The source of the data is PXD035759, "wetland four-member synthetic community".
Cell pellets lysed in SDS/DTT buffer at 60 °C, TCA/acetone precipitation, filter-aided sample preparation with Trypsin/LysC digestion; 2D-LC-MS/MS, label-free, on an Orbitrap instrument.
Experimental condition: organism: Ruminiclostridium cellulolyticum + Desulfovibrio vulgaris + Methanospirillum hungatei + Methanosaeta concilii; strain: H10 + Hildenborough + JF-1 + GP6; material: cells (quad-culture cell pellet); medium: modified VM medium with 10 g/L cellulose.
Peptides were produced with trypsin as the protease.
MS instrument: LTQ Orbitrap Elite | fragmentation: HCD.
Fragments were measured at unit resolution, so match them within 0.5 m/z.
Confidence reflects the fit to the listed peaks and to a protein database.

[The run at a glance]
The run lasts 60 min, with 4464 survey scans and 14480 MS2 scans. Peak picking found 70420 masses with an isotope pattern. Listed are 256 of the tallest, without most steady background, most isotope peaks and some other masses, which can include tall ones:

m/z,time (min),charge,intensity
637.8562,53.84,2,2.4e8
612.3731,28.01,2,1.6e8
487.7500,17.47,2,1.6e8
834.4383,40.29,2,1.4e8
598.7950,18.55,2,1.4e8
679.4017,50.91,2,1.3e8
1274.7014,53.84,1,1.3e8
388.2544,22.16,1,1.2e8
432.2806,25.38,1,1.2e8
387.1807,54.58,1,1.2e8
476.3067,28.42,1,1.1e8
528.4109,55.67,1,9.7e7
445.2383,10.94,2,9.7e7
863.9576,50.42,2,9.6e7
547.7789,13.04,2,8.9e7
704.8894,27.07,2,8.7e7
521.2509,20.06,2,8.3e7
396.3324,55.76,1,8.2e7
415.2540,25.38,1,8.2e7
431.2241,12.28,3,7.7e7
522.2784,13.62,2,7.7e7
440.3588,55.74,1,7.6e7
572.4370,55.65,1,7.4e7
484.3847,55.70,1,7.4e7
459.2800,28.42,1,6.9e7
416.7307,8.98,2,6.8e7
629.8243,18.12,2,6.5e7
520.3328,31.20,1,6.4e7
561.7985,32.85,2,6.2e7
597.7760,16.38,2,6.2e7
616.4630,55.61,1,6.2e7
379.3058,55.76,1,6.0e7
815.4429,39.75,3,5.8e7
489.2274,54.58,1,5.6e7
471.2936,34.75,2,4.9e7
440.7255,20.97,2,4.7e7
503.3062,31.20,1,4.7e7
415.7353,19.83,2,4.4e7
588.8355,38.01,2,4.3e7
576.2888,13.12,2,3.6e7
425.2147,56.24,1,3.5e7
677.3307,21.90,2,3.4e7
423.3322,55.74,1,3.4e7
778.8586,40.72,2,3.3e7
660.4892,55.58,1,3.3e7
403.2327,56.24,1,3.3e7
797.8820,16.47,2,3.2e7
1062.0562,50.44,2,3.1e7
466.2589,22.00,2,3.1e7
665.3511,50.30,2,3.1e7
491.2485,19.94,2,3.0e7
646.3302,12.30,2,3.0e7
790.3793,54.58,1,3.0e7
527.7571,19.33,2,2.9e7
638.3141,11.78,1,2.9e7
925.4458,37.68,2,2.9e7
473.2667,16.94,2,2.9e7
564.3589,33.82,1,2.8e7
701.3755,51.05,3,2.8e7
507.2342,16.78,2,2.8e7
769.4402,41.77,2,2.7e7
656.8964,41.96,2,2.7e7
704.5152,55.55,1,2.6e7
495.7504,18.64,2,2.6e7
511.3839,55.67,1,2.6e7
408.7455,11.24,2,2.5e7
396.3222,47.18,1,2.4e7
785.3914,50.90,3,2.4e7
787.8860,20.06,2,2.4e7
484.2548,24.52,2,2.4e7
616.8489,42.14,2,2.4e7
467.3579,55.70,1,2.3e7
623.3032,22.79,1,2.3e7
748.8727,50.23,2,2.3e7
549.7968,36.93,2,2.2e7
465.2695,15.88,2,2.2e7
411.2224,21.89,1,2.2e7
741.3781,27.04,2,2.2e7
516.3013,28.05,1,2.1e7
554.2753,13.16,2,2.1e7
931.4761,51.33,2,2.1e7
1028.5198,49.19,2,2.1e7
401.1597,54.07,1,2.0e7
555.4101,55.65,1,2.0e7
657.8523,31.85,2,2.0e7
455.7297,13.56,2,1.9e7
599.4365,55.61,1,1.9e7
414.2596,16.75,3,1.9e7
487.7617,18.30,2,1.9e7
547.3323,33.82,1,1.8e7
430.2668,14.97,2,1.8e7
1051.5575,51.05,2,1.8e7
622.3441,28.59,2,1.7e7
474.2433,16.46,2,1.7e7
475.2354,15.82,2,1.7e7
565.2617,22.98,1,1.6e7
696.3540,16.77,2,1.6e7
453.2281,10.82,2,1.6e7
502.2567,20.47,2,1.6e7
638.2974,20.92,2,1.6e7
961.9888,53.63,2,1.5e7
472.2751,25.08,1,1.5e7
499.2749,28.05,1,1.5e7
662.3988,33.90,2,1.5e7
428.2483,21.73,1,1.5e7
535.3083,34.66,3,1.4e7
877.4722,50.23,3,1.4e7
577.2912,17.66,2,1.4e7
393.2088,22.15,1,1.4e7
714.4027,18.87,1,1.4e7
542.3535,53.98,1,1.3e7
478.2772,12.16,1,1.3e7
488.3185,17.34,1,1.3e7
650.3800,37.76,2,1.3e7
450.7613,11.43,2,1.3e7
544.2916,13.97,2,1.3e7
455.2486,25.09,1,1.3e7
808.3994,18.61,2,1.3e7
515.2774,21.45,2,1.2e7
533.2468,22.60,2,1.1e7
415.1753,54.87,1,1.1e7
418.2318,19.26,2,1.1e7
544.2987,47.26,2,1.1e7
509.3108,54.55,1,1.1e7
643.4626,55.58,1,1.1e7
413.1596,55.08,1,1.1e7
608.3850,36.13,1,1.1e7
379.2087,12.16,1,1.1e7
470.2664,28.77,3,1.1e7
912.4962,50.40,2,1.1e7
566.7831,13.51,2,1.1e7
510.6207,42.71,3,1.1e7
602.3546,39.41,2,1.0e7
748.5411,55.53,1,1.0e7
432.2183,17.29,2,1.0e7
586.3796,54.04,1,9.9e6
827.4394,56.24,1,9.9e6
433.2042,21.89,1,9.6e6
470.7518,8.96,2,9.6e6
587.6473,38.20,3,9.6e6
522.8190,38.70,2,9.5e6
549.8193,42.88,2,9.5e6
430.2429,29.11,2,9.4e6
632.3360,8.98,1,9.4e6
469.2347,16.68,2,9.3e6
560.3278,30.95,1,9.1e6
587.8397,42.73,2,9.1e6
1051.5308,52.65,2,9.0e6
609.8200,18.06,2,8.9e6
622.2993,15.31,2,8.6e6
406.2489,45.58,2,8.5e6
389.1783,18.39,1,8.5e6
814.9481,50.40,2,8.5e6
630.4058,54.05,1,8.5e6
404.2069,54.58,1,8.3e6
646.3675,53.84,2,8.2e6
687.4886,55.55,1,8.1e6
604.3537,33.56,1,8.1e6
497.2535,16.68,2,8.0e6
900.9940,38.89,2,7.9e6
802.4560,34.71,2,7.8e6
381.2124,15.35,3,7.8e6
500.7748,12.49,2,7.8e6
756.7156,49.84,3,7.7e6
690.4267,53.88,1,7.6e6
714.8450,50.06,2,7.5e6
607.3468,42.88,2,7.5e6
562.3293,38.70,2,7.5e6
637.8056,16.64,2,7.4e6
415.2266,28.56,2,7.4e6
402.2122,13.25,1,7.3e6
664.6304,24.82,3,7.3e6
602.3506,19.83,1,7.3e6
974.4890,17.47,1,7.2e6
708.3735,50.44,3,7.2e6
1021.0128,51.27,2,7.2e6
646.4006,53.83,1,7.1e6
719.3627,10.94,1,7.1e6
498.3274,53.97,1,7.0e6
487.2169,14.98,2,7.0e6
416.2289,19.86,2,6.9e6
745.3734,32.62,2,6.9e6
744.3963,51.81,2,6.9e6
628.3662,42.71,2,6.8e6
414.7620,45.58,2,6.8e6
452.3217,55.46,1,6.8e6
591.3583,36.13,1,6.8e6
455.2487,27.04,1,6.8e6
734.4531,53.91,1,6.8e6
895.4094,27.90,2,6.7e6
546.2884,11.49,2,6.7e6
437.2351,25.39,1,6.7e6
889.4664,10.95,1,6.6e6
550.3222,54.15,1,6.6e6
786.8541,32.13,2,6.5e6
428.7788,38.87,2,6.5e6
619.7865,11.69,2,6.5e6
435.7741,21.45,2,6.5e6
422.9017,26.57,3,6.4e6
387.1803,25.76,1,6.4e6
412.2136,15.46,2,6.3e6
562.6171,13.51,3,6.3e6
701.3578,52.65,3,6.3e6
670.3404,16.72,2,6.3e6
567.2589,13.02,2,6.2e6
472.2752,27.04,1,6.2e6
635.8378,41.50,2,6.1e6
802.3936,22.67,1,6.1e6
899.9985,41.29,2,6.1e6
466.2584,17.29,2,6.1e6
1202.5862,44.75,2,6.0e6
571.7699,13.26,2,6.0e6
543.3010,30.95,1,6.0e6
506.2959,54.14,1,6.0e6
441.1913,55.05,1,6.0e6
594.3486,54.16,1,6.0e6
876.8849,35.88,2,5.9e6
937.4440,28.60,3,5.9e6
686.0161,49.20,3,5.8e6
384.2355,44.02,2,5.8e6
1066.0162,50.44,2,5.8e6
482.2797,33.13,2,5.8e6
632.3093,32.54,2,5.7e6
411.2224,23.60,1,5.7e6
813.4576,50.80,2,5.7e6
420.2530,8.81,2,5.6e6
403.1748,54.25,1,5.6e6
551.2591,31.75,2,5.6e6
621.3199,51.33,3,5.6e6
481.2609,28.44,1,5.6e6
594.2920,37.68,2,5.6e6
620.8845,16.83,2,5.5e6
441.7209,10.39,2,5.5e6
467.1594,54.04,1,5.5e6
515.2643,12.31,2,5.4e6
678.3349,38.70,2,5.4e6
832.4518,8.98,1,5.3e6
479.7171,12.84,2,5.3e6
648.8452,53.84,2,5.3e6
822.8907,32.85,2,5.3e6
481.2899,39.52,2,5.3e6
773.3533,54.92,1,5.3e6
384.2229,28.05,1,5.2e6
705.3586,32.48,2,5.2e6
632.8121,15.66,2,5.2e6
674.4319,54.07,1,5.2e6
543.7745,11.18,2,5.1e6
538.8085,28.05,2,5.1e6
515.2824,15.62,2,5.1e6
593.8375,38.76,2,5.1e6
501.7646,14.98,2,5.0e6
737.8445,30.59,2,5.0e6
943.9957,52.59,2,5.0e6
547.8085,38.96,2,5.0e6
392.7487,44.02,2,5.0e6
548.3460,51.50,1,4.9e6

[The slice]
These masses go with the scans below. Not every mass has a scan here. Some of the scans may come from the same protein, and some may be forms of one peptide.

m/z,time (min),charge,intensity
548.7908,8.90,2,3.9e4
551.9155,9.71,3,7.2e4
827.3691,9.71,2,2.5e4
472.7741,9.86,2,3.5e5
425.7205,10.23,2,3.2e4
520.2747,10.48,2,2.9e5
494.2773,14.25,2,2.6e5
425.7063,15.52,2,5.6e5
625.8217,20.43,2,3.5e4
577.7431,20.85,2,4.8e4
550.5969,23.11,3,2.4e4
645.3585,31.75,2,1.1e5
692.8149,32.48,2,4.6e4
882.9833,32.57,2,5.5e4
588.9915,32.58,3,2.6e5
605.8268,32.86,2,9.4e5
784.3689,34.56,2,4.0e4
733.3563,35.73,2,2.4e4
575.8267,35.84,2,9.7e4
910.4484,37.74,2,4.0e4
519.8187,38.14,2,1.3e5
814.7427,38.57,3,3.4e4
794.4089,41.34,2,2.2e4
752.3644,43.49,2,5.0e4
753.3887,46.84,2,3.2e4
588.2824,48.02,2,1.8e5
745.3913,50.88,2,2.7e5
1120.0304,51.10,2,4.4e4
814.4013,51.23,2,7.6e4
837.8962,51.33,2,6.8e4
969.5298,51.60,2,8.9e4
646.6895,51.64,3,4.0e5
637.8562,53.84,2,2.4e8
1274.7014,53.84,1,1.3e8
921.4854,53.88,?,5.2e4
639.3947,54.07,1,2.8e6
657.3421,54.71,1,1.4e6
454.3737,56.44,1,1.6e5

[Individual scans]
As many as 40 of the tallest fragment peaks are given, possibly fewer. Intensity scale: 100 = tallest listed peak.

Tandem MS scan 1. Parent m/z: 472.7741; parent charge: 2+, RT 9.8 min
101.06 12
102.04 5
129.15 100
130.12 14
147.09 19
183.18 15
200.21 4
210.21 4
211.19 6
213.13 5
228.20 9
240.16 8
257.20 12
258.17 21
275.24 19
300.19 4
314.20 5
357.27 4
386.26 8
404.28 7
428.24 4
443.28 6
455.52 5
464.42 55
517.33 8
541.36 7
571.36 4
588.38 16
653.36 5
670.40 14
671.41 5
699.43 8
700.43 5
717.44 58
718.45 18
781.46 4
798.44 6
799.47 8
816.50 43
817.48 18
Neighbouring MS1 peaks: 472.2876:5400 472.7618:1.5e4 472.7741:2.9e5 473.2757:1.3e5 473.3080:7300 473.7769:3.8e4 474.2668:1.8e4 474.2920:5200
Peak labels: 147.09 = y1, 275.24 = y2, 404.28 = y3, 517.33 = y4, 588.38 = y5, 717.44 = y6, 816.50 = y7, 228.20 = b2, 357.27 = b3, 428.24 = b4, 541.36 = b5, 670.40 = b6, 129.15 = y1-H2O, 257.20 = y2-H2O, 258.17 = y2-NH3, 386.26 = y3-H2O, 571.36 = y5-NH3, 699.43 = y6-H2O, 799.47 = y7-NH3, 210.21 = b2-H2O, 211.19 = b2-NH3, 653.36 = b6-NH3, 781.46 = b7-NH3, 101.06 = a1, 200.21 = a2, 671.41 = b6 isotope, 718.45 = y6 isotope, 817.48 = y7 isotope
Peptide call: KVEALEQK (secure)
From: Ribonuclease Y (rny, B8I762)

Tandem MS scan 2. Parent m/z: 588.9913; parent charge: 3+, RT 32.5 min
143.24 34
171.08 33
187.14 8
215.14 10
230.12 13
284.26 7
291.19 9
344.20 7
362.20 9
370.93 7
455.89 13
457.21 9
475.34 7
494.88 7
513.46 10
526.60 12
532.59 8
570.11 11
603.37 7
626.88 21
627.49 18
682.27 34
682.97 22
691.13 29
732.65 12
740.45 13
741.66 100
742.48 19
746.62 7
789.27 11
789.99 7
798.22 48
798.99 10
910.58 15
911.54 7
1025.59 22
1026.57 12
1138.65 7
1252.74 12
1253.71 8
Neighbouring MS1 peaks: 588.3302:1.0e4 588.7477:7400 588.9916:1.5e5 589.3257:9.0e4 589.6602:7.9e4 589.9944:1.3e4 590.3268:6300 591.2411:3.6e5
Peak labels: 291.19 = y3, 362.20 = y4, 475.34 = y5, 603.37 = y6, 910.58 = y9, 455.89 = y9++, 1138.65 = y11, 570.11 = y11++, 1252.74 = y12, 626.88 = y12++, 691.13 = y13++, 741.66 = y14++, 494.88 = y14+++, 798.22 = y15++, 532.59 = y15+++, 171.08 = b2, 284.26 = b3, 627.49 = b6, 344.20 = y4-H2O, 732.65 = y14-H2O++, 143.24 = a2, 457.21 = b9++ or y5-H2O, 513.46 = y10++ or b10++, 740.45 = y7 or b7, 1025.59 = y10 or b10, 911.54 = y9 isotope, 1253.71 = y12 isotope
Peptide call: AVITQNIDGLHQLAGSK (secure)
From: NAD-dependent protein deacetylase (cobB, B8I377)

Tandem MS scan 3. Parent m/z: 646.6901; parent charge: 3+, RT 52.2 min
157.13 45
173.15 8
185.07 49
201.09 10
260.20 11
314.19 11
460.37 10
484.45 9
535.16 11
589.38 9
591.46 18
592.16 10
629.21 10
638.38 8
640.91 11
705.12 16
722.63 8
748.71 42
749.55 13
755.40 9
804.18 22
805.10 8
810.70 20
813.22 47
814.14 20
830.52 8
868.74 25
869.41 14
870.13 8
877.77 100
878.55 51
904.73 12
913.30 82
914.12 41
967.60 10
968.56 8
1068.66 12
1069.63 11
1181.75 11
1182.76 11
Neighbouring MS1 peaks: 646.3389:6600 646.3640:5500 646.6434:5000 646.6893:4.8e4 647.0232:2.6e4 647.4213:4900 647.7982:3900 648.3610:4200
Peak labels: 260.20 = y2, 460.37 = y4, 589.38 = y5, 830.52 = y7, 967.60 = y8, 484.45 = y8++, 1068.66 = y9, 535.16 = y9++, 1181.75 = y10, 591.46 = y10++, 705.12 = y12++, 748.71 = y13++, 813.22 = y14++, 877.77 = y15++, 913.30 = y16++, 185.07 = b2, 314.19 = b3, 804.18 = y14-H2O++, 157.13 = a2, 640.91 = precursor-H2O+++
Peptide call: LAEESNILTHQIESILK (secure)
From: Methyl-accepting chemotaxis sensory transducer (Ccel_2886, B8I880)

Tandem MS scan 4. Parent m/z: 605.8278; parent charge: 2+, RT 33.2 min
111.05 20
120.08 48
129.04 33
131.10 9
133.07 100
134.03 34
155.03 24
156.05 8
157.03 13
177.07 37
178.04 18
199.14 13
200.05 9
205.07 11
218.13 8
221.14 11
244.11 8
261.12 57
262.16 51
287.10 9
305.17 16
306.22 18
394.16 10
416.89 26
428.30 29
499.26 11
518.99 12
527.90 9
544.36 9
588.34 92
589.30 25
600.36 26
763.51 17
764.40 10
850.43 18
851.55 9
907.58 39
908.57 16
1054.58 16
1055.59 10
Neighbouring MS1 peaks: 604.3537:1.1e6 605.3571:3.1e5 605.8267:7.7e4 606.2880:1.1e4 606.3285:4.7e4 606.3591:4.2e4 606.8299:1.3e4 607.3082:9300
Peak labels: 218.13 = y2, 428.30 = y4, 499.26 = y5, 600.36 = y6, 763.51 = y7, 850.43 = y8, 907.58 = y9, 1054.58 = y10, 527.90 = y10++, 157.03 = b2, 416.89 = y8-H2O++, 518.99 = y10-H2O++, 287.10 = b3-NH3, 129.04 = a2, 120.08 = imm(F), 764.40 = y7 isotope, 851.55 = y8 isotope, 908.57 = y9 isotope, 1055.59 = y10 isotope
Peptide call: GVFGSYTAPIAK (secure)
From: Penicillin-binding protein 2 (Ccel_2560, B8I6C3)

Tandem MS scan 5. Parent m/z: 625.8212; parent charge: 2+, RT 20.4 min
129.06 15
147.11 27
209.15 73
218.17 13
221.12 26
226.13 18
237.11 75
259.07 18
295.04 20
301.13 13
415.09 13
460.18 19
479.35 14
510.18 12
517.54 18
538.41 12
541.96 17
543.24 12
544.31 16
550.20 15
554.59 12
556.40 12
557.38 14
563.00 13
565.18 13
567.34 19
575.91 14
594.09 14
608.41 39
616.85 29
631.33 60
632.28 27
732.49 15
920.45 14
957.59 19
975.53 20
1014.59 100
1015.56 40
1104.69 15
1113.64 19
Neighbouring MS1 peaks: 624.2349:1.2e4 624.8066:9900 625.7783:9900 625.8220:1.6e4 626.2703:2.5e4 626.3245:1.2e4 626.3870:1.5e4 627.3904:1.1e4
Peak labels: 147.11 = y1, 218.17 = y2, 460.18 = y4, 957.59 = y9, 479.35 = y9++, 1014.59 = y10, 1113.64 = y11, 237.11 = b2, 920.45 = b9, 517.54 = b10++, 1104.69 = b11, 129.06 = y1-H2O, 209.15 = a2, 557.38 = y11++ or y5-H2O, 616.85 = precursor-H2O++, 1015.56 = y10 isotope
Peptide call: HVGPIDGDELAK (secure)
From: Penicillin-binding protein 2 (Ccel_2560, B8I6C3)

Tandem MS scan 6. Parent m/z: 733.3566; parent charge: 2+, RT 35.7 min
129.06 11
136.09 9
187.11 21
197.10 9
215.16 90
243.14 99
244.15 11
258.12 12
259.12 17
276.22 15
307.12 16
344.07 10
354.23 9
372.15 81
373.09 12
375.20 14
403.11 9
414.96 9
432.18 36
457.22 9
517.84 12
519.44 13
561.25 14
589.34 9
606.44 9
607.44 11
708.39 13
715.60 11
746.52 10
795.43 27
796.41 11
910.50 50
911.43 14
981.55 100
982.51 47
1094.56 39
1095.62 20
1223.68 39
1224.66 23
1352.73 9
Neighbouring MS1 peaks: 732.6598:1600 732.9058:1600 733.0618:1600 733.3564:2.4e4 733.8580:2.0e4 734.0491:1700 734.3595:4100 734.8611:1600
Peak labels: 276.22 = y2, 375.20 = y3, 432.18 = y4, 561.25 = y5, 708.39 = y6, 795.43 = y7, 910.50 = y8, 981.55 = y9, 1094.56 = y10, 1223.68 = y11, 1352.73 = y12, 243.14 = b2, 372.15 = b3, 129.06 = y1-H2O, 258.12 = y2-H2O, 259.12 = y2-NH3, 354.23 = b3-H2O, 215.16 = a2, 344.07 = a3, 457.22 = a4, 373.09 = b3 isotope, 796.41 = y7 isotope, 911.43 = y8 isotope, 982.51 = y9 isotope, 1095.62 = y10 isotope, 1224.66 = y11 isotope
Peptide call: LEEIAN[Deamidated]SFEGVEK (secure)
From: Ribonuclease Y (rny, B8I762)

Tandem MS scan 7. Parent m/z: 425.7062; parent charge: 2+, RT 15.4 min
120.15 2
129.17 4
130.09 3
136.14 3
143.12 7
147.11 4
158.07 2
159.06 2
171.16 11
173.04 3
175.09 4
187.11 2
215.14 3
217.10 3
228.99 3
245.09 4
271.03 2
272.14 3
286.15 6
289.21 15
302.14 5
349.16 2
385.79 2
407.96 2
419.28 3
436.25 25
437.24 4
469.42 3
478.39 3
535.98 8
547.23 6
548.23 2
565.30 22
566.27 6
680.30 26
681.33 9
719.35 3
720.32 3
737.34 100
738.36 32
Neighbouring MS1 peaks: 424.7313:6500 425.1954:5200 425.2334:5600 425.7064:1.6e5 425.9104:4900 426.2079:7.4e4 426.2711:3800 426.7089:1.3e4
Peak labels: 175.09 = y1, 289.21 = y3, 436.25 = y4, 565.30 = y5, 680.30 = y6, 737.34 = y7, 171.16 = b2, 286.15 = b3, 158.07 = y1-NH3, 215.14 = y2-NH3, 272.14 = y3-NH3, 419.28 = y4-NH3, 547.23 = y5-H2O, 719.35 = y7-H2O, 143.12 = a2, 120.15 = imm(F), 437.24 = y4 isotope, 566.27 = y5 isotope, 681.33 = y6 isotope, 738.36 = y7 isotope
Peptide call: IGDEFGGR (secure)
From: Chromosomal replication initiator protein DnaA (dnaA, B8I3R2)

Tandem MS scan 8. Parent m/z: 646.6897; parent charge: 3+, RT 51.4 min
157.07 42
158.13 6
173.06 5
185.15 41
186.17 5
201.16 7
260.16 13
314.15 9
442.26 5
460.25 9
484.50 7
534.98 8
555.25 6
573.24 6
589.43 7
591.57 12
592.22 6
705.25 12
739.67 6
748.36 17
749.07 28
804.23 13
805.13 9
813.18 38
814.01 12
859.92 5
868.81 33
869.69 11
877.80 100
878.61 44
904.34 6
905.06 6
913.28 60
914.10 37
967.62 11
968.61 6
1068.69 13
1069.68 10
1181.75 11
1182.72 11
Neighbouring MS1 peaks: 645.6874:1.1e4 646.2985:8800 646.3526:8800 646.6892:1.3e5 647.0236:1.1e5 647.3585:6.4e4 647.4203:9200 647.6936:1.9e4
The same precursor as scan 3. Shared peaks include that scan's y9++, y10, y10++, y12++, y13++, y14++, y15++ and y16++.
Peak labels: 260.16 = y2, 460.25 = y4, 589.43 = y5, 967.62 = y8, 484.50 = y8++, 1068.69 = y9, 534.98 = y9++, 1181.75 = y10, 591.57 = y10++, 705.25 = y12++, 748.36 = y13++, 813.18 = y14++, 877.80 = y15++, 913.28 = y16++, 185.15 = b2, 314.15 = b3, 555.25 = b10++, 442.26 = y4-H2O, 157.07 = a2, 968.61 = y8 isotope, 1069.68 = y9 isotope
Peptide call: LAEESNILTHQIESILK (secure)
From: Methyl-accepting chemotaxis sensory transducer (Ccel_2886, B8I880)

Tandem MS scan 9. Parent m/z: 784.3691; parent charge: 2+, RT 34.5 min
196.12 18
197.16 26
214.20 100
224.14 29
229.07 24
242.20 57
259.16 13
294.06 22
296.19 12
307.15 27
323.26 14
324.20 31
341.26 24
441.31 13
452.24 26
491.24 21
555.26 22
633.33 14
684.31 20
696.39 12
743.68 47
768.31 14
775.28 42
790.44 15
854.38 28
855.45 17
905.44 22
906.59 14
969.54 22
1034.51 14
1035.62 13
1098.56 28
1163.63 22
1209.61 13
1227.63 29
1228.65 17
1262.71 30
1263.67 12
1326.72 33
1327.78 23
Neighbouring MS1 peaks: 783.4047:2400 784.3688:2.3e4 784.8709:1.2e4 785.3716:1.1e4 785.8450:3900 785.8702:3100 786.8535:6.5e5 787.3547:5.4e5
Peak labels: 294.06 = y2, 441.31 = y3, 555.26 = y4, 684.31 = y5, 854.38 = y7, 969.54 = y8, 1098.56 = y9, 1227.63 = y10, 1326.72 = y11, 242.20 = b2, 341.26 = b3, 1209.61 = y10-H2O, 224.14 = b2-H2O, 323.26 = b3-H2O, 324.20 = b3-NH3, 452.24 = b4-H2O, 696.39 = b6-H2O, 214.20 = a2, 775.28 = precursor-H2O++, 855.45 = y7 isotope, 1228.65 = y10 isotope, 1327.78 = y11 isotope
Peptide call: QLVEEDGLENFM[Oxidation]K (secure)
From: Shikimate kinase (aroK, B8I5M0)

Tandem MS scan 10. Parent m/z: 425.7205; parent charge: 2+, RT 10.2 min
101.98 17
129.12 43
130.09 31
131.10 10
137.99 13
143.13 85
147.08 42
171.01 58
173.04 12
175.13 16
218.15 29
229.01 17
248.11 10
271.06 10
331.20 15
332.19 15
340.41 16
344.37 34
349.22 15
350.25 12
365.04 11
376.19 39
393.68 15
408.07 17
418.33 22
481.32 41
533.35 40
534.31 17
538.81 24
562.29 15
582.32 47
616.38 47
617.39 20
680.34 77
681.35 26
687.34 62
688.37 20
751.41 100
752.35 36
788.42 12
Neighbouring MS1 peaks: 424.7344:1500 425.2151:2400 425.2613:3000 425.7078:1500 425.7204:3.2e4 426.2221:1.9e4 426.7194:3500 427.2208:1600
Peak labels: 147.08 = y1, 218.15 = y2, 331.20 = y3, 418.33 = y4, 533.35 = y5, 680.34 = y6, 751.41 = y7, 376.19 = y7++, 171.01 = b2, 129.12 = y1-H2O, 143.13 = a2, 534.31 = y5 isotope, 681.35 = y6 isotope, 752.35 = y7 isotope
Peptide call: VAM[Oxidation]DSLAK (secure)
From: Penicillin-binding protein 2 (Ccel_2560, B8I6C3)

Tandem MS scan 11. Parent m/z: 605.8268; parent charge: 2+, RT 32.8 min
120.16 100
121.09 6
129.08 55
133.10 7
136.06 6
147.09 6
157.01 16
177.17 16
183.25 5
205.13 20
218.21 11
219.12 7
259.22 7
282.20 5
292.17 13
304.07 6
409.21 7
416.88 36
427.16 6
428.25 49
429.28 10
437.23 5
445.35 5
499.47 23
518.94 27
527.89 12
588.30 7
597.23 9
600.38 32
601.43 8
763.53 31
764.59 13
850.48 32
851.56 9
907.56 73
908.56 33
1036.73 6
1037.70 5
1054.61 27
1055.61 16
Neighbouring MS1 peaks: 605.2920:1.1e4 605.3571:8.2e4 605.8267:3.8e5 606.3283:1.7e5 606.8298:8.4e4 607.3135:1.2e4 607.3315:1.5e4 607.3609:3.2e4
The same precursor as scan 4 and at about the same time. Recurring here: that scan's y4, y5, y6, y7, y8, y9, y10 and y10++.
Peak labels: 147.09 = y1, 218.21 = y2, 428.25 = y4, 499.47 = y5, 600.38 = y6, 763.53 = y7, 850.48 = y8, 907.56 = y9, 1054.61 = y10, 527.89 = y10++, 157.01 = b2, 304.07 = b3, 416.88 = y8-H2O++, 445.35 = y9-H2O++, 518.94 = y10-H2O++, 129.08 = a2, 120.16 = imm(F), 136.06 = imm(Y), 429.28 = y4 isotope, 601.43 = y6 isotope, 764.59 = y7 isotope, 851.56 = y8 isotope, 908.56 = y9 isotope, 1055.61 = y10 isotope
Peptide call: GVFGSYTAPIAK (secure)
From: Penicillin-binding protein 2 (Ccel_2560, B8I6C3)

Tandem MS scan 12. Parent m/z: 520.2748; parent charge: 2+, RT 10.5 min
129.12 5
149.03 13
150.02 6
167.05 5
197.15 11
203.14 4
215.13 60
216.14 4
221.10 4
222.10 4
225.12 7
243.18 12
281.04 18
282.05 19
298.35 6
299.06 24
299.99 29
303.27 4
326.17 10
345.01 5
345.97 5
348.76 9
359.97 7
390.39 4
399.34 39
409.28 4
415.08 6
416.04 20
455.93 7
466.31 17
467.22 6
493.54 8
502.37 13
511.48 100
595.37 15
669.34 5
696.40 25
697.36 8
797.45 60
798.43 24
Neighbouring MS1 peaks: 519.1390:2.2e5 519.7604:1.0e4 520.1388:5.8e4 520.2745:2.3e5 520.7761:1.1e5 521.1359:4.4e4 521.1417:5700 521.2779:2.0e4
Peak labels: 303.27 = y2, 466.31 = y3, 595.37 = y4, 298.35 = y4++, 696.40 = y5, 348.76 = y5++, 797.45 = y6, 399.34 = y6++, 455.93 = y7++, 243.18 = b2, 129.12 = y1-H2O, 225.12 = b2-H2O, 326.17 = b3-H2O, 215.13 = a2, 511.48 = precursor-H2O++, 467.22 = y3 isotope, 697.36 = y5 isotope, 798.43 = y6 isotope
Peptide call: EITTEYRK (secure)
From: SEC-C motif domain protein (Ccel_2572, B8I6Q8)

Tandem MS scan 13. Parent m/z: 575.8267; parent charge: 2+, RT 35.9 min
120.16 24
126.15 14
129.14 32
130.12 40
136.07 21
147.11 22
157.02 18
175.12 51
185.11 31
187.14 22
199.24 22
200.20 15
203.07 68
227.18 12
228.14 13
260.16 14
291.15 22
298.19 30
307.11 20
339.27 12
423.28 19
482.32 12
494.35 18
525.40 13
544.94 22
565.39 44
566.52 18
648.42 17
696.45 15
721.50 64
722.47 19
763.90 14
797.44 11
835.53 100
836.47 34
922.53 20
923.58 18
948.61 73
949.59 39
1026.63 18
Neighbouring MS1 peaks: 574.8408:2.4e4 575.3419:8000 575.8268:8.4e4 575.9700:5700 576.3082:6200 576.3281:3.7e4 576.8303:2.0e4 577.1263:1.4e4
Peak labels: 147.11 = y1, 260.16 = y2, 423.28 = y3, 494.35 = y4, 565.39 = y5, 721.50 = y7, 835.53 = y8, 948.61 = y9, 525.40 = y10++, 203.07 = b2, 129.14 = y1-H2O, 130.12 = y1-NH3, 185.11 = b2-H2O, 298.19 = b3-H2O, 175.12 = a2, 136.07 = imm(Y), 566.52 = y5 isotope, 722.47 = y7 isotope, 836.47 = y8 isotope, 949.59 = y9 isotope
Peptide call: TTLNGVAAYLK (secure)
From: Peptidase C45 acyl-coenzyme A:6-aminopenicillanic acid acyl-transferase (Ccel_3232, B8I0W6)

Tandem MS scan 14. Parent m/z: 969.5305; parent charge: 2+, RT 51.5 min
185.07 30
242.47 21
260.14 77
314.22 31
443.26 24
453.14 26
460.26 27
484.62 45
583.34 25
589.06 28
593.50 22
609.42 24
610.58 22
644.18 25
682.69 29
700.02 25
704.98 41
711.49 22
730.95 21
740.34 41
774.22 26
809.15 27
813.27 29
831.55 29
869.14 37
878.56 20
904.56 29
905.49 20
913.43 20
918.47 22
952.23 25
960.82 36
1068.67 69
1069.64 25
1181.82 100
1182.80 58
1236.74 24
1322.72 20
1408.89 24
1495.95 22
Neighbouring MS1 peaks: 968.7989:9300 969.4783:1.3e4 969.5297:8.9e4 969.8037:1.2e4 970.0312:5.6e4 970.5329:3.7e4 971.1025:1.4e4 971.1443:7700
Same neutral mass as scan 8, at another charge and at about the same time. Recurring here: that scan's y2, y4, y5, y8++, y9, y10, y12++ and y16++.
Peak labels: 260.14 = y2, 460.26 = y4, 589.06 = y5, 484.62 = y8++, 1068.67 = y9, 1181.82 = y10, 1408.89 = y12, 704.98 = y12++, 1495.95 = y13, 913.43 = y16++, 185.07 = b2, 314.22 = b3, 443.26 = b4, 644.18 = b6, 1236.74 = b11, 740.34 = b7-NH3, 813.27 = y14++ or y7-NH3, 960.82 = precursor-H2O++, 1069.64 = y9 isotope, 1182.80 = y10 isotope
Peptide call: LAEESNILTHQIESILK (secure)
From: Methyl-accepting chemotaxis sensory transducer (Ccel_2886, B8I880)

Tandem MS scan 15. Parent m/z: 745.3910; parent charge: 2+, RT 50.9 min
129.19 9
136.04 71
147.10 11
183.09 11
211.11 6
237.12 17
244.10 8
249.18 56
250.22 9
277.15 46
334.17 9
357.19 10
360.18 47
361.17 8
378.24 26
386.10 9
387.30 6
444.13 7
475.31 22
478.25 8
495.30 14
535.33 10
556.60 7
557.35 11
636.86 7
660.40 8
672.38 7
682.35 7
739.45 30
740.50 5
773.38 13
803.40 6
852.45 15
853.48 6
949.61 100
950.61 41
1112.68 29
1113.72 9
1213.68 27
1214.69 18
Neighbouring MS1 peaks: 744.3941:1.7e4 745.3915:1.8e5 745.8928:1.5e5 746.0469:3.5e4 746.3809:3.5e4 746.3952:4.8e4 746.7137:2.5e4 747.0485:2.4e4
Peak labels: 147.10 = y1, 478.25 = y4, 535.33 = y5, 682.35 = y6, 739.45 = y7, 852.45 = y8, 949.61 = y9, 475.31 = y9++, 1112.68 = y10, 1213.68 = y11, 277.15 = b2, 378.24 = b3, 129.19 = y1-H2O, 360.18 = b3-H2O, 249.18 = a2, 361.17 = b3-H2O isotope, 740.50 = y7 isotope, 853.48 = y8 isotope, 950.61 = y9 isotope, 1113.72 = y10 isotope, 1214.69 = y11 isotope
Peptide call: YLTYPLGFGSMLK (secure)
From: Penicillin-binding protein 2 (Ccel_2560, B8I6C3)

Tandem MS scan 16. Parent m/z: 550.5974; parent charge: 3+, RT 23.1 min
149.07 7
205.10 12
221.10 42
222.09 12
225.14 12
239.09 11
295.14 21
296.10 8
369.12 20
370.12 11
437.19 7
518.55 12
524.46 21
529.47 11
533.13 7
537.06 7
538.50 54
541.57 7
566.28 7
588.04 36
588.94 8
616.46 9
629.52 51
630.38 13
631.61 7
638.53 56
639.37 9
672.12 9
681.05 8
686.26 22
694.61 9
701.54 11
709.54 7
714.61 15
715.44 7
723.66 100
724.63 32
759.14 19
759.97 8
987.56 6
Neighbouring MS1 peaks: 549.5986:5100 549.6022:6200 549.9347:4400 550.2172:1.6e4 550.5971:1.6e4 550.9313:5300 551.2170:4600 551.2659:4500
Peak labels: 205.10 = y2, 437.19 = b4, 566.28 = b5, 538.50 = b10++, 588.04 = b11++, 638.53 = b12++, 723.66 = b14++, 759.14 = b15++, 529.47 = b10-H2O++, 629.52 = b12-H2O++, 714.61 = b14-H2O++
Peptide call: AIDHEVEGSHVTIGAD (secure)
From: Ribonuclease Y (rny, B8I762)

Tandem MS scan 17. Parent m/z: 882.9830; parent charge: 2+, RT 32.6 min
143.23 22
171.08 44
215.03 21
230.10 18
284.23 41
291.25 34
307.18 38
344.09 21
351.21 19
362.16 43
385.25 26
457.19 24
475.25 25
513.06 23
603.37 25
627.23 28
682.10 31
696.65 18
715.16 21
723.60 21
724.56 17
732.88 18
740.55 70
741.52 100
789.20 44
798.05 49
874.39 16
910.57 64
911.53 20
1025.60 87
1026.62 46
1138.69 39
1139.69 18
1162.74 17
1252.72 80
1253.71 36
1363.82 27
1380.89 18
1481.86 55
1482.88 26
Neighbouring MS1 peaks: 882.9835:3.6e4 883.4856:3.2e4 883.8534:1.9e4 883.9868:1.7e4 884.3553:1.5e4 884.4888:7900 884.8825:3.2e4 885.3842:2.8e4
The same neutral mass as scan 2, at another charge and at about the same time. Shared peaks include scan 2's y4, y5, y6, y9, y11, y12, y14++ and y15++.
Peak labels: 291.25 = y3, 362.16 = y4, 475.25 = y5, 603.37 = y6, 910.57 = y9, 1025.60 = y10, 1138.69 = y11, 1252.72 = y12, 1380.89 = y13, 1481.86 = y14, 741.52 = y14++, 798.05 = y15++, 171.08 = b2, 284.23 = b3, 385.25 = b4, 1162.74 = b11, 1363.82 = y13-NH3, 682.10 = y13-H2O++, 143.23 = a2, 627.23 = b6 or y12++, 740.55 = b7 or y7, 911.53 = y9 isotope, 1026.62 = y10 isotope, 1139.69 = y11 isotope, 1253.71 = y12 isotope, 1482.88 = y14 isotope
Peptide call: AVITQNIDGLHQLAGSK (secure)
From: NAD-dependent protein deacetylase (cobB, B8I377)

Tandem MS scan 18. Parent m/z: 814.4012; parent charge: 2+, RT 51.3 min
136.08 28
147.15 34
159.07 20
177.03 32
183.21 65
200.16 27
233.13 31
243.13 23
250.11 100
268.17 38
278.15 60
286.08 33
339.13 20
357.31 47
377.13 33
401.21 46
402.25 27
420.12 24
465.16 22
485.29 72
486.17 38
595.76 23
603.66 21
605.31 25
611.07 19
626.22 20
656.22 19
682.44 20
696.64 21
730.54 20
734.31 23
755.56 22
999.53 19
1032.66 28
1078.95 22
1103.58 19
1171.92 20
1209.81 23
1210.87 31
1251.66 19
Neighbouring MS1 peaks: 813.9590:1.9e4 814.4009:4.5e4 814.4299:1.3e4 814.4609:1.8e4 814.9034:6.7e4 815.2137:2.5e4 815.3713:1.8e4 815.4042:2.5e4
Peak labels: 177.03 = y2, 1251.66 = y12, 626.22 = y12++, 278.15 = b2, 377.13 = b3, 734.31 = b6, 1032.66 = b9, 1103.58 = b10, 595.76 = b11++, 159.07 = y2-H2O, 420.12 = y4-H2O, 250.11 = a2, 136.08 = imm(Y)
Peptide call: NYVDEIKGIASNFTG (secure)
From: Peptidase C45 acyl-coenzyme A:6-aminopenicillanic acid acyl-transferase (Ccel_3232, B8I0W6)

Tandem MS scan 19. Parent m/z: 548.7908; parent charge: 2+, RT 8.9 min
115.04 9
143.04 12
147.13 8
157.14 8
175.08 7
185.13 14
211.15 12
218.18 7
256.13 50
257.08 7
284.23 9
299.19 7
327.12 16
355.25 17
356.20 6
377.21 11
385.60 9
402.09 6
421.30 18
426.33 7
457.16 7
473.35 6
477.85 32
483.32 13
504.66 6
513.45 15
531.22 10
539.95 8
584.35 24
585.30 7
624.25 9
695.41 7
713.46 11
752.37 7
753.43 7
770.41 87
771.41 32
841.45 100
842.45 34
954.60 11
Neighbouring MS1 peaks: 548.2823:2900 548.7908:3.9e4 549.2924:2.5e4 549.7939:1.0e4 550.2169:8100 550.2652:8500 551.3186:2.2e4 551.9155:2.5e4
Peak labels: 147.13 = y1, 218.18 = y2, 355.25 = y3, 426.33 = y4, 483.32 = y5, 584.35 = y6, 713.46 = y7, 770.41 = y8, 385.60 = y8++, 841.45 = y9, 421.30 = y9++, 954.60 = y10, 477.85 = y10++, 143.04 = b2, 256.13 = b3, 327.12 = b4, 695.41 = y7-H2O, 752.37 = y8-H2O, 753.43 = y8-NH3, 115.04 = a2, 299.19 = a4, 513.45 = y11++ or b6, 539.95 = precursor-H2O++, 585.30 = y6 isotope, 771.41 = y8 isotope, 842.45 = y9 isotope
Peptide call: AAIAGETGAHAK (secure)
From: Nigerythrin (ngr, P30820, Nitratidesulfovibrio vulgaris)

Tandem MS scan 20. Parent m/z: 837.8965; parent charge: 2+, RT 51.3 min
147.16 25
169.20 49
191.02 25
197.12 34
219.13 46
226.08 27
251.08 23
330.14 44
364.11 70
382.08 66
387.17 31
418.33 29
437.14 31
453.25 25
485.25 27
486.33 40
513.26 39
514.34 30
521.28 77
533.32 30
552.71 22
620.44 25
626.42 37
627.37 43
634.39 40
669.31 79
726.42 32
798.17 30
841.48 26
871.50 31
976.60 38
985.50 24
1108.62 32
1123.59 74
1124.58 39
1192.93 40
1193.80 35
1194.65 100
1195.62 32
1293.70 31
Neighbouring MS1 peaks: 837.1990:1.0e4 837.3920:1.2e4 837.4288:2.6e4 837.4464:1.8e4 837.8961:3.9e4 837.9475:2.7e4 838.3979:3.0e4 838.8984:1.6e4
Peak labels: 147.16 = y1, 521.28 = y4, 634.39 = y5, 976.60 = y8, 1123.59 = y9, 1194.65 = y10, 1293.70 = y11, 219.13 = b2, 382.08 = b3, 364.11 = b3-H2O, 191.02 = a2, 453.25 = a4, 1124.58 = y9 isotope, 1195.62 = y10 isotope
Peptide call: MSYVAFDNLINEMK (secure)
From: Alkaline phosphatase (Ccel_0930, B8I8R3)

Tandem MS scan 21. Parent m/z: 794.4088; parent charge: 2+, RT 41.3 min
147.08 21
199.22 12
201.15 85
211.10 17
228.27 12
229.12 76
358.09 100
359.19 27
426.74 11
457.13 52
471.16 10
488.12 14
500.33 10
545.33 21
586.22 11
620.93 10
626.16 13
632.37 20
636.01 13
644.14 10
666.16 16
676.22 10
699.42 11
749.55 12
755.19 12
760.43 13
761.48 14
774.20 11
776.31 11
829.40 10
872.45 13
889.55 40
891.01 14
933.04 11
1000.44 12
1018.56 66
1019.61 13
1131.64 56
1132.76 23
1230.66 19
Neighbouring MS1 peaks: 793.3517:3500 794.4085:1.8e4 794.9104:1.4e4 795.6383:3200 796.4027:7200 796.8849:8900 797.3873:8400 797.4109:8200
Peak labels: 147.08 = y1, 545.33 = y5, 632.37 = y6, 760.43 = y7, 889.55 = y8, 1018.56 = y9, 1131.64 = y10, 1230.66 = y11, 229.12 = b2, 358.09 = b3, 457.13 = b4, 699.42 = b6, 228.27 = y2-H2O, 872.45 = y8-NH3, 1000.44 = y9-H2O, 211.10 = b2-H2O, 201.15 = a2, 1019.61 = y9 isotope, 1132.76 = y10 isotope
Peptide call: DIEVLQ[Deamidated]EQSGELVK (secure)
From: Ribonuclease Y (rny, B8I762)

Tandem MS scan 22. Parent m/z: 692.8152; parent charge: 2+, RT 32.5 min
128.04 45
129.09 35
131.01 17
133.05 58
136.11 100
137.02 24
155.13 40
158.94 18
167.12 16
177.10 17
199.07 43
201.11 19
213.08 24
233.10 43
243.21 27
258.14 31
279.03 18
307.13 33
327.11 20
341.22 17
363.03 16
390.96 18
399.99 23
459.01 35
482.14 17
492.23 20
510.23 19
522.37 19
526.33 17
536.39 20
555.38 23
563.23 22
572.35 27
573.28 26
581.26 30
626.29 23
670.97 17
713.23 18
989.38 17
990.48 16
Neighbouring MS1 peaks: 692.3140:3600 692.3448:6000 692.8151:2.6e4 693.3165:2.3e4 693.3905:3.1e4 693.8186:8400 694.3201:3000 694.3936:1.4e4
Peak labels: 233.10 = y2, 158.94 = b2, 258.14 = b3, 459.01 = b5, 572.35 = b6, 989.38 = b11, 327.11 = b4-H2O, 555.38 = b6-NH3, 626.29 = b7-NH3, 713.23 = b8-NH3, 131.01 = a2, 136.11 = imm(Y)
Peptide call: SAVSNIASGSDYVD (probable)
From: Methyl-accepting chemotaxis sensory transducer (Ccel_2886, B8I880)

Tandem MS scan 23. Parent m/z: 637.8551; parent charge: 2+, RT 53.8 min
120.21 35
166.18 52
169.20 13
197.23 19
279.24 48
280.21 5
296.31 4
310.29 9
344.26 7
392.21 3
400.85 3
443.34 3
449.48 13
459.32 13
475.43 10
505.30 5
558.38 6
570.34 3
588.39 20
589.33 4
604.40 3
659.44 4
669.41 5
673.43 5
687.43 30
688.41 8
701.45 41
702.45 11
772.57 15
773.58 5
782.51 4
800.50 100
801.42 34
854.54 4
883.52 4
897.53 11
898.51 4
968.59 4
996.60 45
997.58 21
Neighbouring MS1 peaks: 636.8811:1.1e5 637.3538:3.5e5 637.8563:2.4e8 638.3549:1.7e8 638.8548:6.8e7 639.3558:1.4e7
Peak labels: 166.18 = y1, 279.24 = y2, 475.43 = y4, 588.39 = y5, 197.23 = b2, 296.31 = b3, 443.34 = b4, 558.38 = b5, 687.43 = b6, 800.50 = b7, 897.53 = b8, 996.60 = b9, 669.41 = b6-H2O, 782.51 = b7-H2O, 169.20 = a2, 659.44 = a6, 772.57 = a7, 968.59 = a9, 120.21 = imm(F), 589.33 = y5 isotope, 688.41 = b6 isotope, 801.42 = b7 isotope, 898.51 = b8 isotope, 997.58 = b9 isotope
Peptide call: VPVFDEIPVLF (secure)
From: Peptidase C45 acyl-coenzyme A:6-aminopenicillanic acid acyl-transferase (Ccel_3232, B8I0W6)

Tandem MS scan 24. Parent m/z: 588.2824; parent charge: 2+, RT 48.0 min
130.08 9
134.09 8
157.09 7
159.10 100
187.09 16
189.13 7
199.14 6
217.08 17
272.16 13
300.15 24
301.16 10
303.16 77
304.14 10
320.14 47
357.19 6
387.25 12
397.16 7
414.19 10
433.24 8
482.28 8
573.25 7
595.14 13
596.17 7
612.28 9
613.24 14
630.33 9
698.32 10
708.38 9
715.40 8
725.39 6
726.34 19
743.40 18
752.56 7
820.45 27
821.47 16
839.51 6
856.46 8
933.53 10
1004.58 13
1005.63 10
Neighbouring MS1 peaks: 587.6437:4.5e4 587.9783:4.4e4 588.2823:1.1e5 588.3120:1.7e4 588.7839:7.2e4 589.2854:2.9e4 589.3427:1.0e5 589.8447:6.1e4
Peak labels: 134.09 = y1, 320.14 = y2, 433.24 = y3, 217.08 = b2, 573.25 = b5, 630.33 = b6, 743.40 = b7, 856.46 = b8, 303.16 = y2-NH3, 199.14 = b2-H2O, 612.28 = b6-H2O, 613.24 = b6-NH3, 725.39 = b7-H2O, 726.34 = b7-NH3, 839.51 = b8-NH3, 189.13 = a2, 159.10 = imm(W)
Peptide call: SELNEGIIWD (secure)
From: Peptidase C45 acyl-coenzyme A:6-aminopenicillanic acid acyl-transferase (Ccel_3232, B8I0W6)

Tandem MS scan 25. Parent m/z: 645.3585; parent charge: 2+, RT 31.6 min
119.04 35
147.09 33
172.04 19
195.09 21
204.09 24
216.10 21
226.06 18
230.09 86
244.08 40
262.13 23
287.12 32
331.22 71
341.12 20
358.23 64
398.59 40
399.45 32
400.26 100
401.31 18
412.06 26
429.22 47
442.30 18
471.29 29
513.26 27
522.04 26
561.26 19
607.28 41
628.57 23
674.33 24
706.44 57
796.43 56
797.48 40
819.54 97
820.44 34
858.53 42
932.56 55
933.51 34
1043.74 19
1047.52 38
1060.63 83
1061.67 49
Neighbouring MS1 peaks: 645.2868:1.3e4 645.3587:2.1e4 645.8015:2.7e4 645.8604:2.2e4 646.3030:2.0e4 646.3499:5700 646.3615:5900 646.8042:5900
Peak labels: 147.09 = y1, 331.22 = y3, 607.28 = y5, 706.44 = y6, 819.54 = y7, 932.56 = y8, 1060.63 = y9, 230.09 = b2, 358.23 = b3, 471.29 = b4, 216.10 = y2-H2O, 442.30 = y4-H2O, 522.04 = y9-H2O++, 341.12 = b3-NH3, 820.44 = y7 isotope, 933.51 = y8 isotope, 1061.67 = y9 isotope
Peptide call: TQQIIVFEPSK (secure)
From: Peptidase C45 acyl-coenzyme A:6-aminopenicillanic acid acyl-transferase (Ccel_3232, B8I0W6)

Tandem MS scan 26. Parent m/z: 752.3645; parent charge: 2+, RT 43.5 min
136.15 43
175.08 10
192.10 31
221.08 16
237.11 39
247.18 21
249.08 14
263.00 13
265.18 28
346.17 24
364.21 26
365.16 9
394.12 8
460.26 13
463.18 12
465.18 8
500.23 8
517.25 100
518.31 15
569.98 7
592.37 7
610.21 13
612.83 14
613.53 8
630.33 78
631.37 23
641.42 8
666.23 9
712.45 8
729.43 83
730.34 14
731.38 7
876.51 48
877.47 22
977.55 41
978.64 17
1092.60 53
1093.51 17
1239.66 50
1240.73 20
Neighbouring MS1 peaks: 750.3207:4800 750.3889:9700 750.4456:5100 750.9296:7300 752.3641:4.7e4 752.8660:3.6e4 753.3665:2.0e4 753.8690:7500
Peak labels: 175.08 = y1, 346.17 = y3, 460.26 = y4, 517.25 = y5, 630.33 = y6, 729.43 = y7, 876.51 = y8, 977.55 = y9, 1092.60 = y10, 1239.66 = y11, 265.18 = b2, 500.23 = y5-NH3, 613.53 = y6-NH3, 712.45 = y7-NH3, 247.18 = b2-H2O, 394.12 = b3-H2O, 610.21 = b5-H2O, 237.11 = a2, 518.31 = y5 isotope, 631.37 = y6 isotope, 730.34 = y7 isotope, 877.47 = y8 isotope, 978.64 = y9 isotope, 1093.51 = y10 isotope, 1240.73 = y11 isotope
Peptide call: YTFDTFVIGNGNR (secure)
From: Chromosomal replication initiator protein DnaA (dnaA, B8I3R2)

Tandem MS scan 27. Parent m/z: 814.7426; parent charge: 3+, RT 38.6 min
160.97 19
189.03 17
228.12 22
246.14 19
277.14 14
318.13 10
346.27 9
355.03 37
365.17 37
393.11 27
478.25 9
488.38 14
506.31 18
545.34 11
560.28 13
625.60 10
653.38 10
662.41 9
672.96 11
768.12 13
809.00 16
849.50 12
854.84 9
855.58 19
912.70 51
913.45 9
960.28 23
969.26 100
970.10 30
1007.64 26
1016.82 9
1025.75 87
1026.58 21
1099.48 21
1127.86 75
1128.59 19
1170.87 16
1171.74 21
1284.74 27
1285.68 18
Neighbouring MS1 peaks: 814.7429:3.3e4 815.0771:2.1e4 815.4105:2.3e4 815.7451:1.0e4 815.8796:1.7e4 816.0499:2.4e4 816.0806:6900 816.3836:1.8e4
Peak labels: 346.27 = y3, 560.28 = y5, 849.50 = y8, 1007.64 = y10, 1284.74 = y12, 768.12 = y14++, 854.84 = y16++, 912.70 = y17++, 969.26 = y18++, 1025.75 = y19++, 1099.48 = y20++, 1127.86 = y21++, 189.03 = b2, 246.14 = b3, 393.11 = b4, 506.31 = b5, 228.12 = b3-H2O, 488.38 = b5-H2O, 365.17 = a4, 478.25 = a5, 1170.87 = y11 or y22++, 809.00 = precursor-H2O+++, 1285.68 = y12 isotope
Peptide call: TSGFIIDSSHINYGTSTTTLAQK (secure)
From: SLH domain-containing protein (Ccel_0846, B8I8I8)

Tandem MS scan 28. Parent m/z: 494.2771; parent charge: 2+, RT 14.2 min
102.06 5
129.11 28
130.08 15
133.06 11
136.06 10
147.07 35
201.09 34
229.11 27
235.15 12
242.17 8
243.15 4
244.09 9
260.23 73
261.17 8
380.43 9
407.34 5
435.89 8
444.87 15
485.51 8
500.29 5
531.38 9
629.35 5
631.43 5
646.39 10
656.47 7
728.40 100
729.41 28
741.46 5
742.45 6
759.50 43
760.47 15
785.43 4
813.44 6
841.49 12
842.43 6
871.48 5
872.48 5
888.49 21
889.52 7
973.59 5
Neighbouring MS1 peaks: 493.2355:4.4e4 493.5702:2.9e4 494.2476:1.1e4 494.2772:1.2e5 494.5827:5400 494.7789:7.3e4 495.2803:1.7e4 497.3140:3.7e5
Peak labels: 147.07 = y1, 260.23 = y2, 531.38 = y4, 646.39 = y5, 759.50 = y6, 380.43 = y6++, 888.49 = y7, 444.87 = y7++, 229.11 = b2, 728.40 = b6, 841.49 = b7, 129.11 = y1-H2O, 242.17 = y2-H2O, 629.35 = y5-NH3, 741.46 = y6-H2O, 742.45 = y6-NH3, 871.48 = y7-NH3, 435.89 = y7-H2O++, 201.09 = a2, 813.44 = a7, 485.51 = precursor-H2O++, 729.41 = b6 isotope, 760.47 = y6 isotope, 842.43 = b7 isotope, 889.52 = y7 isotope
Peptide call: VELDRDIK (secure)
From: Ribonuclease Y (rny, B8I762)

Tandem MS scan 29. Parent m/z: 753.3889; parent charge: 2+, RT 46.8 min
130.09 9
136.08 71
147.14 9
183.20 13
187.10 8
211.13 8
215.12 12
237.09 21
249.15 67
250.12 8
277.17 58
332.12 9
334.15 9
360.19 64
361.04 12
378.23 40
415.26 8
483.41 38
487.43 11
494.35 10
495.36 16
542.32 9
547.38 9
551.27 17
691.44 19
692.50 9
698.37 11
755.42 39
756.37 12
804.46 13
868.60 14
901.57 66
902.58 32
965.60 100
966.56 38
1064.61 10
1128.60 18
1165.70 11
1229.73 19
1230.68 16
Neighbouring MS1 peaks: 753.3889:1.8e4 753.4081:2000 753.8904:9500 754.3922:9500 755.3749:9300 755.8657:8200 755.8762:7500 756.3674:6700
Relative to scan 15, this peptide measures about 16.00 Da heavier. Shared peaks include scan 15's b2, b3 and y1. Moved by the same mass: scan 15's y4 to 494.35, y5 to 551.27, y6 to 698.37, y7 to 755.42, y8 to 868.60.
Peak labels: 147.14 = y1, 494.35 = y4, 551.27 = y5, 698.37 = y6, 755.42 = y7, 868.60 = y8, 965.60 = y9, 483.41 = y9++, 1128.60 = y10, 1229.73 = y11, 277.17 = b2, 378.23 = b3, 130.09 = y1-NH3, 360.19 = b3-H2O, 249.15 = a2, 361.04 = b3-H2O isotope, 756.37 = y7 isotope, 966.56 = y9 isotope, 1230.68 = y11 isotope
Peptide call: YLTYPLGFGSM[Oxidation]LK (secure)
From: Penicillin-binding protein 2 (Ccel_2560, B8I6C3)

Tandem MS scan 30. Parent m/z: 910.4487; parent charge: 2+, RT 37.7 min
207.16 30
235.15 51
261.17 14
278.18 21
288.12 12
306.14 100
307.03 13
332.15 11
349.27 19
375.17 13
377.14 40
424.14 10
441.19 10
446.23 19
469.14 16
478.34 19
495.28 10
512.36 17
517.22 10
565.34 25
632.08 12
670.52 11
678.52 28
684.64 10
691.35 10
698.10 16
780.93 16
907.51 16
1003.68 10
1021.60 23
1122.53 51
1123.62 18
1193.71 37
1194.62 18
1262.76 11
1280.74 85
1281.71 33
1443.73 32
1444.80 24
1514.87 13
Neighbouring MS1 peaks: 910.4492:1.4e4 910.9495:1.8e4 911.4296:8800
Peak labels: 478.34 = y4, 565.34 = y5, 678.52 = y6, 907.51 = y8, 1021.60 = y9, 1122.53 = y10, 1193.71 = y11, 1280.74 = y12, 1443.73 = y13, 1514.87 = y14, 235.15 = b2, 306.14 = b3, 377.14 = b4, 261.17 = y2-NH3, 1262.76 = y12-H2O, 632.08 = y12-H2O++, 288.12 = b3-H2O, 207.16 = a2, 349.27 = a4, 512.36 = a5, 278.18 = y2 or a3, 1123.62 = y10 isotope, 1194.62 = y11 isotope, 1281.71 = y12 isotope, 1444.80 = y13 isotope
Peptide call: YAAAYSATNTQLSSIMK (secure)
From: SLH domain-containing protein (Ccel_0846, B8I8I8)

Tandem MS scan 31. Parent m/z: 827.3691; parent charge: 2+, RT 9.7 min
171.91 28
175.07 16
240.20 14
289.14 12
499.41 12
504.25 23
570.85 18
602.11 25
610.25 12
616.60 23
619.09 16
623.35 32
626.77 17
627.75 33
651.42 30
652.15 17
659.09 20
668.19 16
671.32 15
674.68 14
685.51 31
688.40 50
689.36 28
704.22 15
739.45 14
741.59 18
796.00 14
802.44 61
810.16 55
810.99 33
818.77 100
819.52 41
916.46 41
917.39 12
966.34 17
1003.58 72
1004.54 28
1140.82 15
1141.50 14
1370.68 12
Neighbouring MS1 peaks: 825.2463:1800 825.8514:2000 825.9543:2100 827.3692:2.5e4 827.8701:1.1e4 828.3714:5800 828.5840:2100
Peak labels: 175.07 = y1, 289.14 = y2, 504.25 = y4, 688.40 = y6, 802.44 = y7, 916.46 = y8, 1003.58 = y9, 570.85 = y10++, 627.75 = y11++, 685.51 = y12++, 171.91 = b2, 651.42 = b6, 966.34 = b9, 671.32 = y6-NH3, 623.35 = a6, 818.77 = precursor-H2O++, 689.36 = y6 isotope, 917.39 = y8 isotope, 1004.54 = y9 isotope
Peptide call: GNLDNHSNNPSNTNR (secure)
From: Peptidase C45 acyl-coenzyme A:6-aminopenicillanic acid acyl-transferase (Ccel_3232, B8I0W6)

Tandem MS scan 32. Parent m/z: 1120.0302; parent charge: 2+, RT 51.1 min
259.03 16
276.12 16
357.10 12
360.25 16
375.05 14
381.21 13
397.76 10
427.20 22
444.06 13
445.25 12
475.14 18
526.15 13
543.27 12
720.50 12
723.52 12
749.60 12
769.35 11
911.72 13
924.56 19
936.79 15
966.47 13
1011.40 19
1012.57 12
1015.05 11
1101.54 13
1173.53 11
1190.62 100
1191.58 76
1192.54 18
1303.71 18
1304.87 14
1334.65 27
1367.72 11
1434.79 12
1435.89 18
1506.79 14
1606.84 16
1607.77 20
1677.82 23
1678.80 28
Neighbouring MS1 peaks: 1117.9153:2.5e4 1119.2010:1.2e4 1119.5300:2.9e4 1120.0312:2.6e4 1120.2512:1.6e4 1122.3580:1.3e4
Peak labels: -
Peptide call: unassigned

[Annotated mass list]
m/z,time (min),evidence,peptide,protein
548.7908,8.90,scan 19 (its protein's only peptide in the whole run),AAIAGETGAHAK,ngr (rests on one peptide)
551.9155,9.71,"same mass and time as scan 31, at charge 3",GNLDNHSNNPSNTNR,Peptidase C45 acyl-coenzyme A:6-aminopenicillanic acid acyl-transferase (B8I0W6)
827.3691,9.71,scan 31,GNLDNHSNNPSNTNR,Peptidase C45 acyl-coenzyme A:6-aminopenicillanic acid acyl-transferase (B8I0W6)
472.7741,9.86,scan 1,KVEALEQK,rny
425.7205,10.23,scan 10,VAM[Oxidation]DSLAK,Penicillin-binding protein 2 (B8I6C3)
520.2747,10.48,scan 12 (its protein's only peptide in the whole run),EITTEYRK,SEC-C motif domain protein (B8I6Q8) (rests on one peptide)
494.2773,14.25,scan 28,VELDRDIK,rny
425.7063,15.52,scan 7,IGDEFGGR,dnaA
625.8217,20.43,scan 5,HVGPIDGDELAK,Penicillin-binding protein 2 (B8I6C3)
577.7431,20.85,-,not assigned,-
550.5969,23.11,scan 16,AIDHEVEGSHVTIGAD,rny
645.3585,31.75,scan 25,TQQIIVFEPSK,Peptidase C45 acyl-coenzyme A:6-aminopenicillanic acid acyl-transferase (B8I0W6)
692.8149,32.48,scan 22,SAVSNIASGSDYVD,Methyl-accepting chemotaxis sensory transducer (B8I880)
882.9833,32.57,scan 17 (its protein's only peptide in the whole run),AVITQNIDGLHQLAGSK,cobB (rests on one peptide)
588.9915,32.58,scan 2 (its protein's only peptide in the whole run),AVITQNIDGLHQLAGSK,cobB (rests on one peptide)
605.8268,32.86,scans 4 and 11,GVFGSYTAPIAK,Penicillin-binding protein 2 (B8I6C3)
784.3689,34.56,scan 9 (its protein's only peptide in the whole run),QLVEEDGLENFM[Oxidation]K,aroK (rests on one peptide)
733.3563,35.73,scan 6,LEEIAN[Deamidated]SFEGVEK,rny
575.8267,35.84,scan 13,TTLNGVAAYLK,Peptidase C45 acyl-coenzyme A:6-aminopenicillanic acid acyl-transferase (B8I0W6)
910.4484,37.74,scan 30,YAAAYSATNTQLSSIMK,SLH domain-containing protein (B8I8I8)
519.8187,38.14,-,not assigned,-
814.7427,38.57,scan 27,TSGFIIDSSHINYGTSTTTLAQK,SLH domain-containing protein (B8I8I8)
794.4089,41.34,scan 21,DIEVLQ[Deamidated]EQSGELVK,rny
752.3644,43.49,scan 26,YTFDTFVIGNGNR,dnaA
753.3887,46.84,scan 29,YLTYPLGFGSM[Oxidation]LK,Penicillin-binding protein 2 (B8I6C3)
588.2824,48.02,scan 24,SELNEGIIWD,Peptidase C45 acyl-coenzyme A:6-aminopenicillanic acid acyl-transferase (B8I0W6)
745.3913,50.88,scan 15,YLTYPLGFGSMLK,Penicillin-binding protein 2 (B8I6C3)
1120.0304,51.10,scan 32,not assigned,-
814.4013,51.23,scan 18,NYVDEIKGIASNFTG,Peptidase C45 acyl-coenzyme A:6-aminopenicillanic acid acyl-transferase (B8I0W6)
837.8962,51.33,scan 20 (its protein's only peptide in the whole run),MSYVAFDNLINEMK,Alkaline phosphatase (B8I8R3) (rests on one peptide)
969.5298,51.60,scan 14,LAEESNILTHQIESILK,Methyl-accepting chemotaxis sensory transducer (B8I880)
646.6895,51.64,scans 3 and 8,LAEESNILTHQIESILK,Methyl-accepting chemotaxis sensory transducer (B8I880)
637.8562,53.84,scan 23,VPVFDEIPVLF,Peptidase C45 acyl-coenzyme A:6-aminopenicillanic acid acyl-transferase (B8I0W6)
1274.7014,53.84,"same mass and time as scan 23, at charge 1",VPVFDEIPVLF,Peptidase C45 acyl-coenzyme A:6-aminopenicillanic acid acyl-transferase (B8I0W6)
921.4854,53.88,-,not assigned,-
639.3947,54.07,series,"likely a PEG-type polymer or detergent, one of a series with steps of C2H4O",-
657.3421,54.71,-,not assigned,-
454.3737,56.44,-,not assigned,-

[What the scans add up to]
- Scans 1, 6, 16, 21 and 28: 5 peptides of Ribonuclease Y (rny, B8I762). These scans cover residues 80-87, 110-117, 127-140, 375-390 and 450-462 of its 522 residues.
- Scans 3, 8, 14 and 22: 2 peptides of Methyl-accepting chemotaxis sensory transducer (Ccel_2886, B8I880). These scans cover residues 271-284 and 359-375 of its 494 residues.
- Scans 4, 5, 10, 11, 15 and 29: 4 peptides of Penicillin-binding protein 2 (Ccel_2560, B8I6C3). These scans cover residues 113-125, 235-246, 313-320 and 661-672 of its 700 residues.
- Scans 7 and 26: 2 peptides of Chromosomal replication initiator protein DnaA (dnaA, B8I3R2). These scans cover residues 107-119 and 397-404 of its 440 residues.
- Scans 13, 18, 23, 24, 25 and 31: 6 peptides of Peptidase C45 acyl-coenzyme A:6-aminopenicillanic acid acyl-transferase (Ccel_3232, B8I0W6). These scans cover residues 107-121, 252-262, 304-313, 328-342, 387-397 and 414-424 of its 424 residues.
- Scans 27 and 30: 2 peptides of SLH domain-containing protein (Ccel_0846, B8I8I8). These scans cover residues 213-235 and 293-309 of its 327 residues.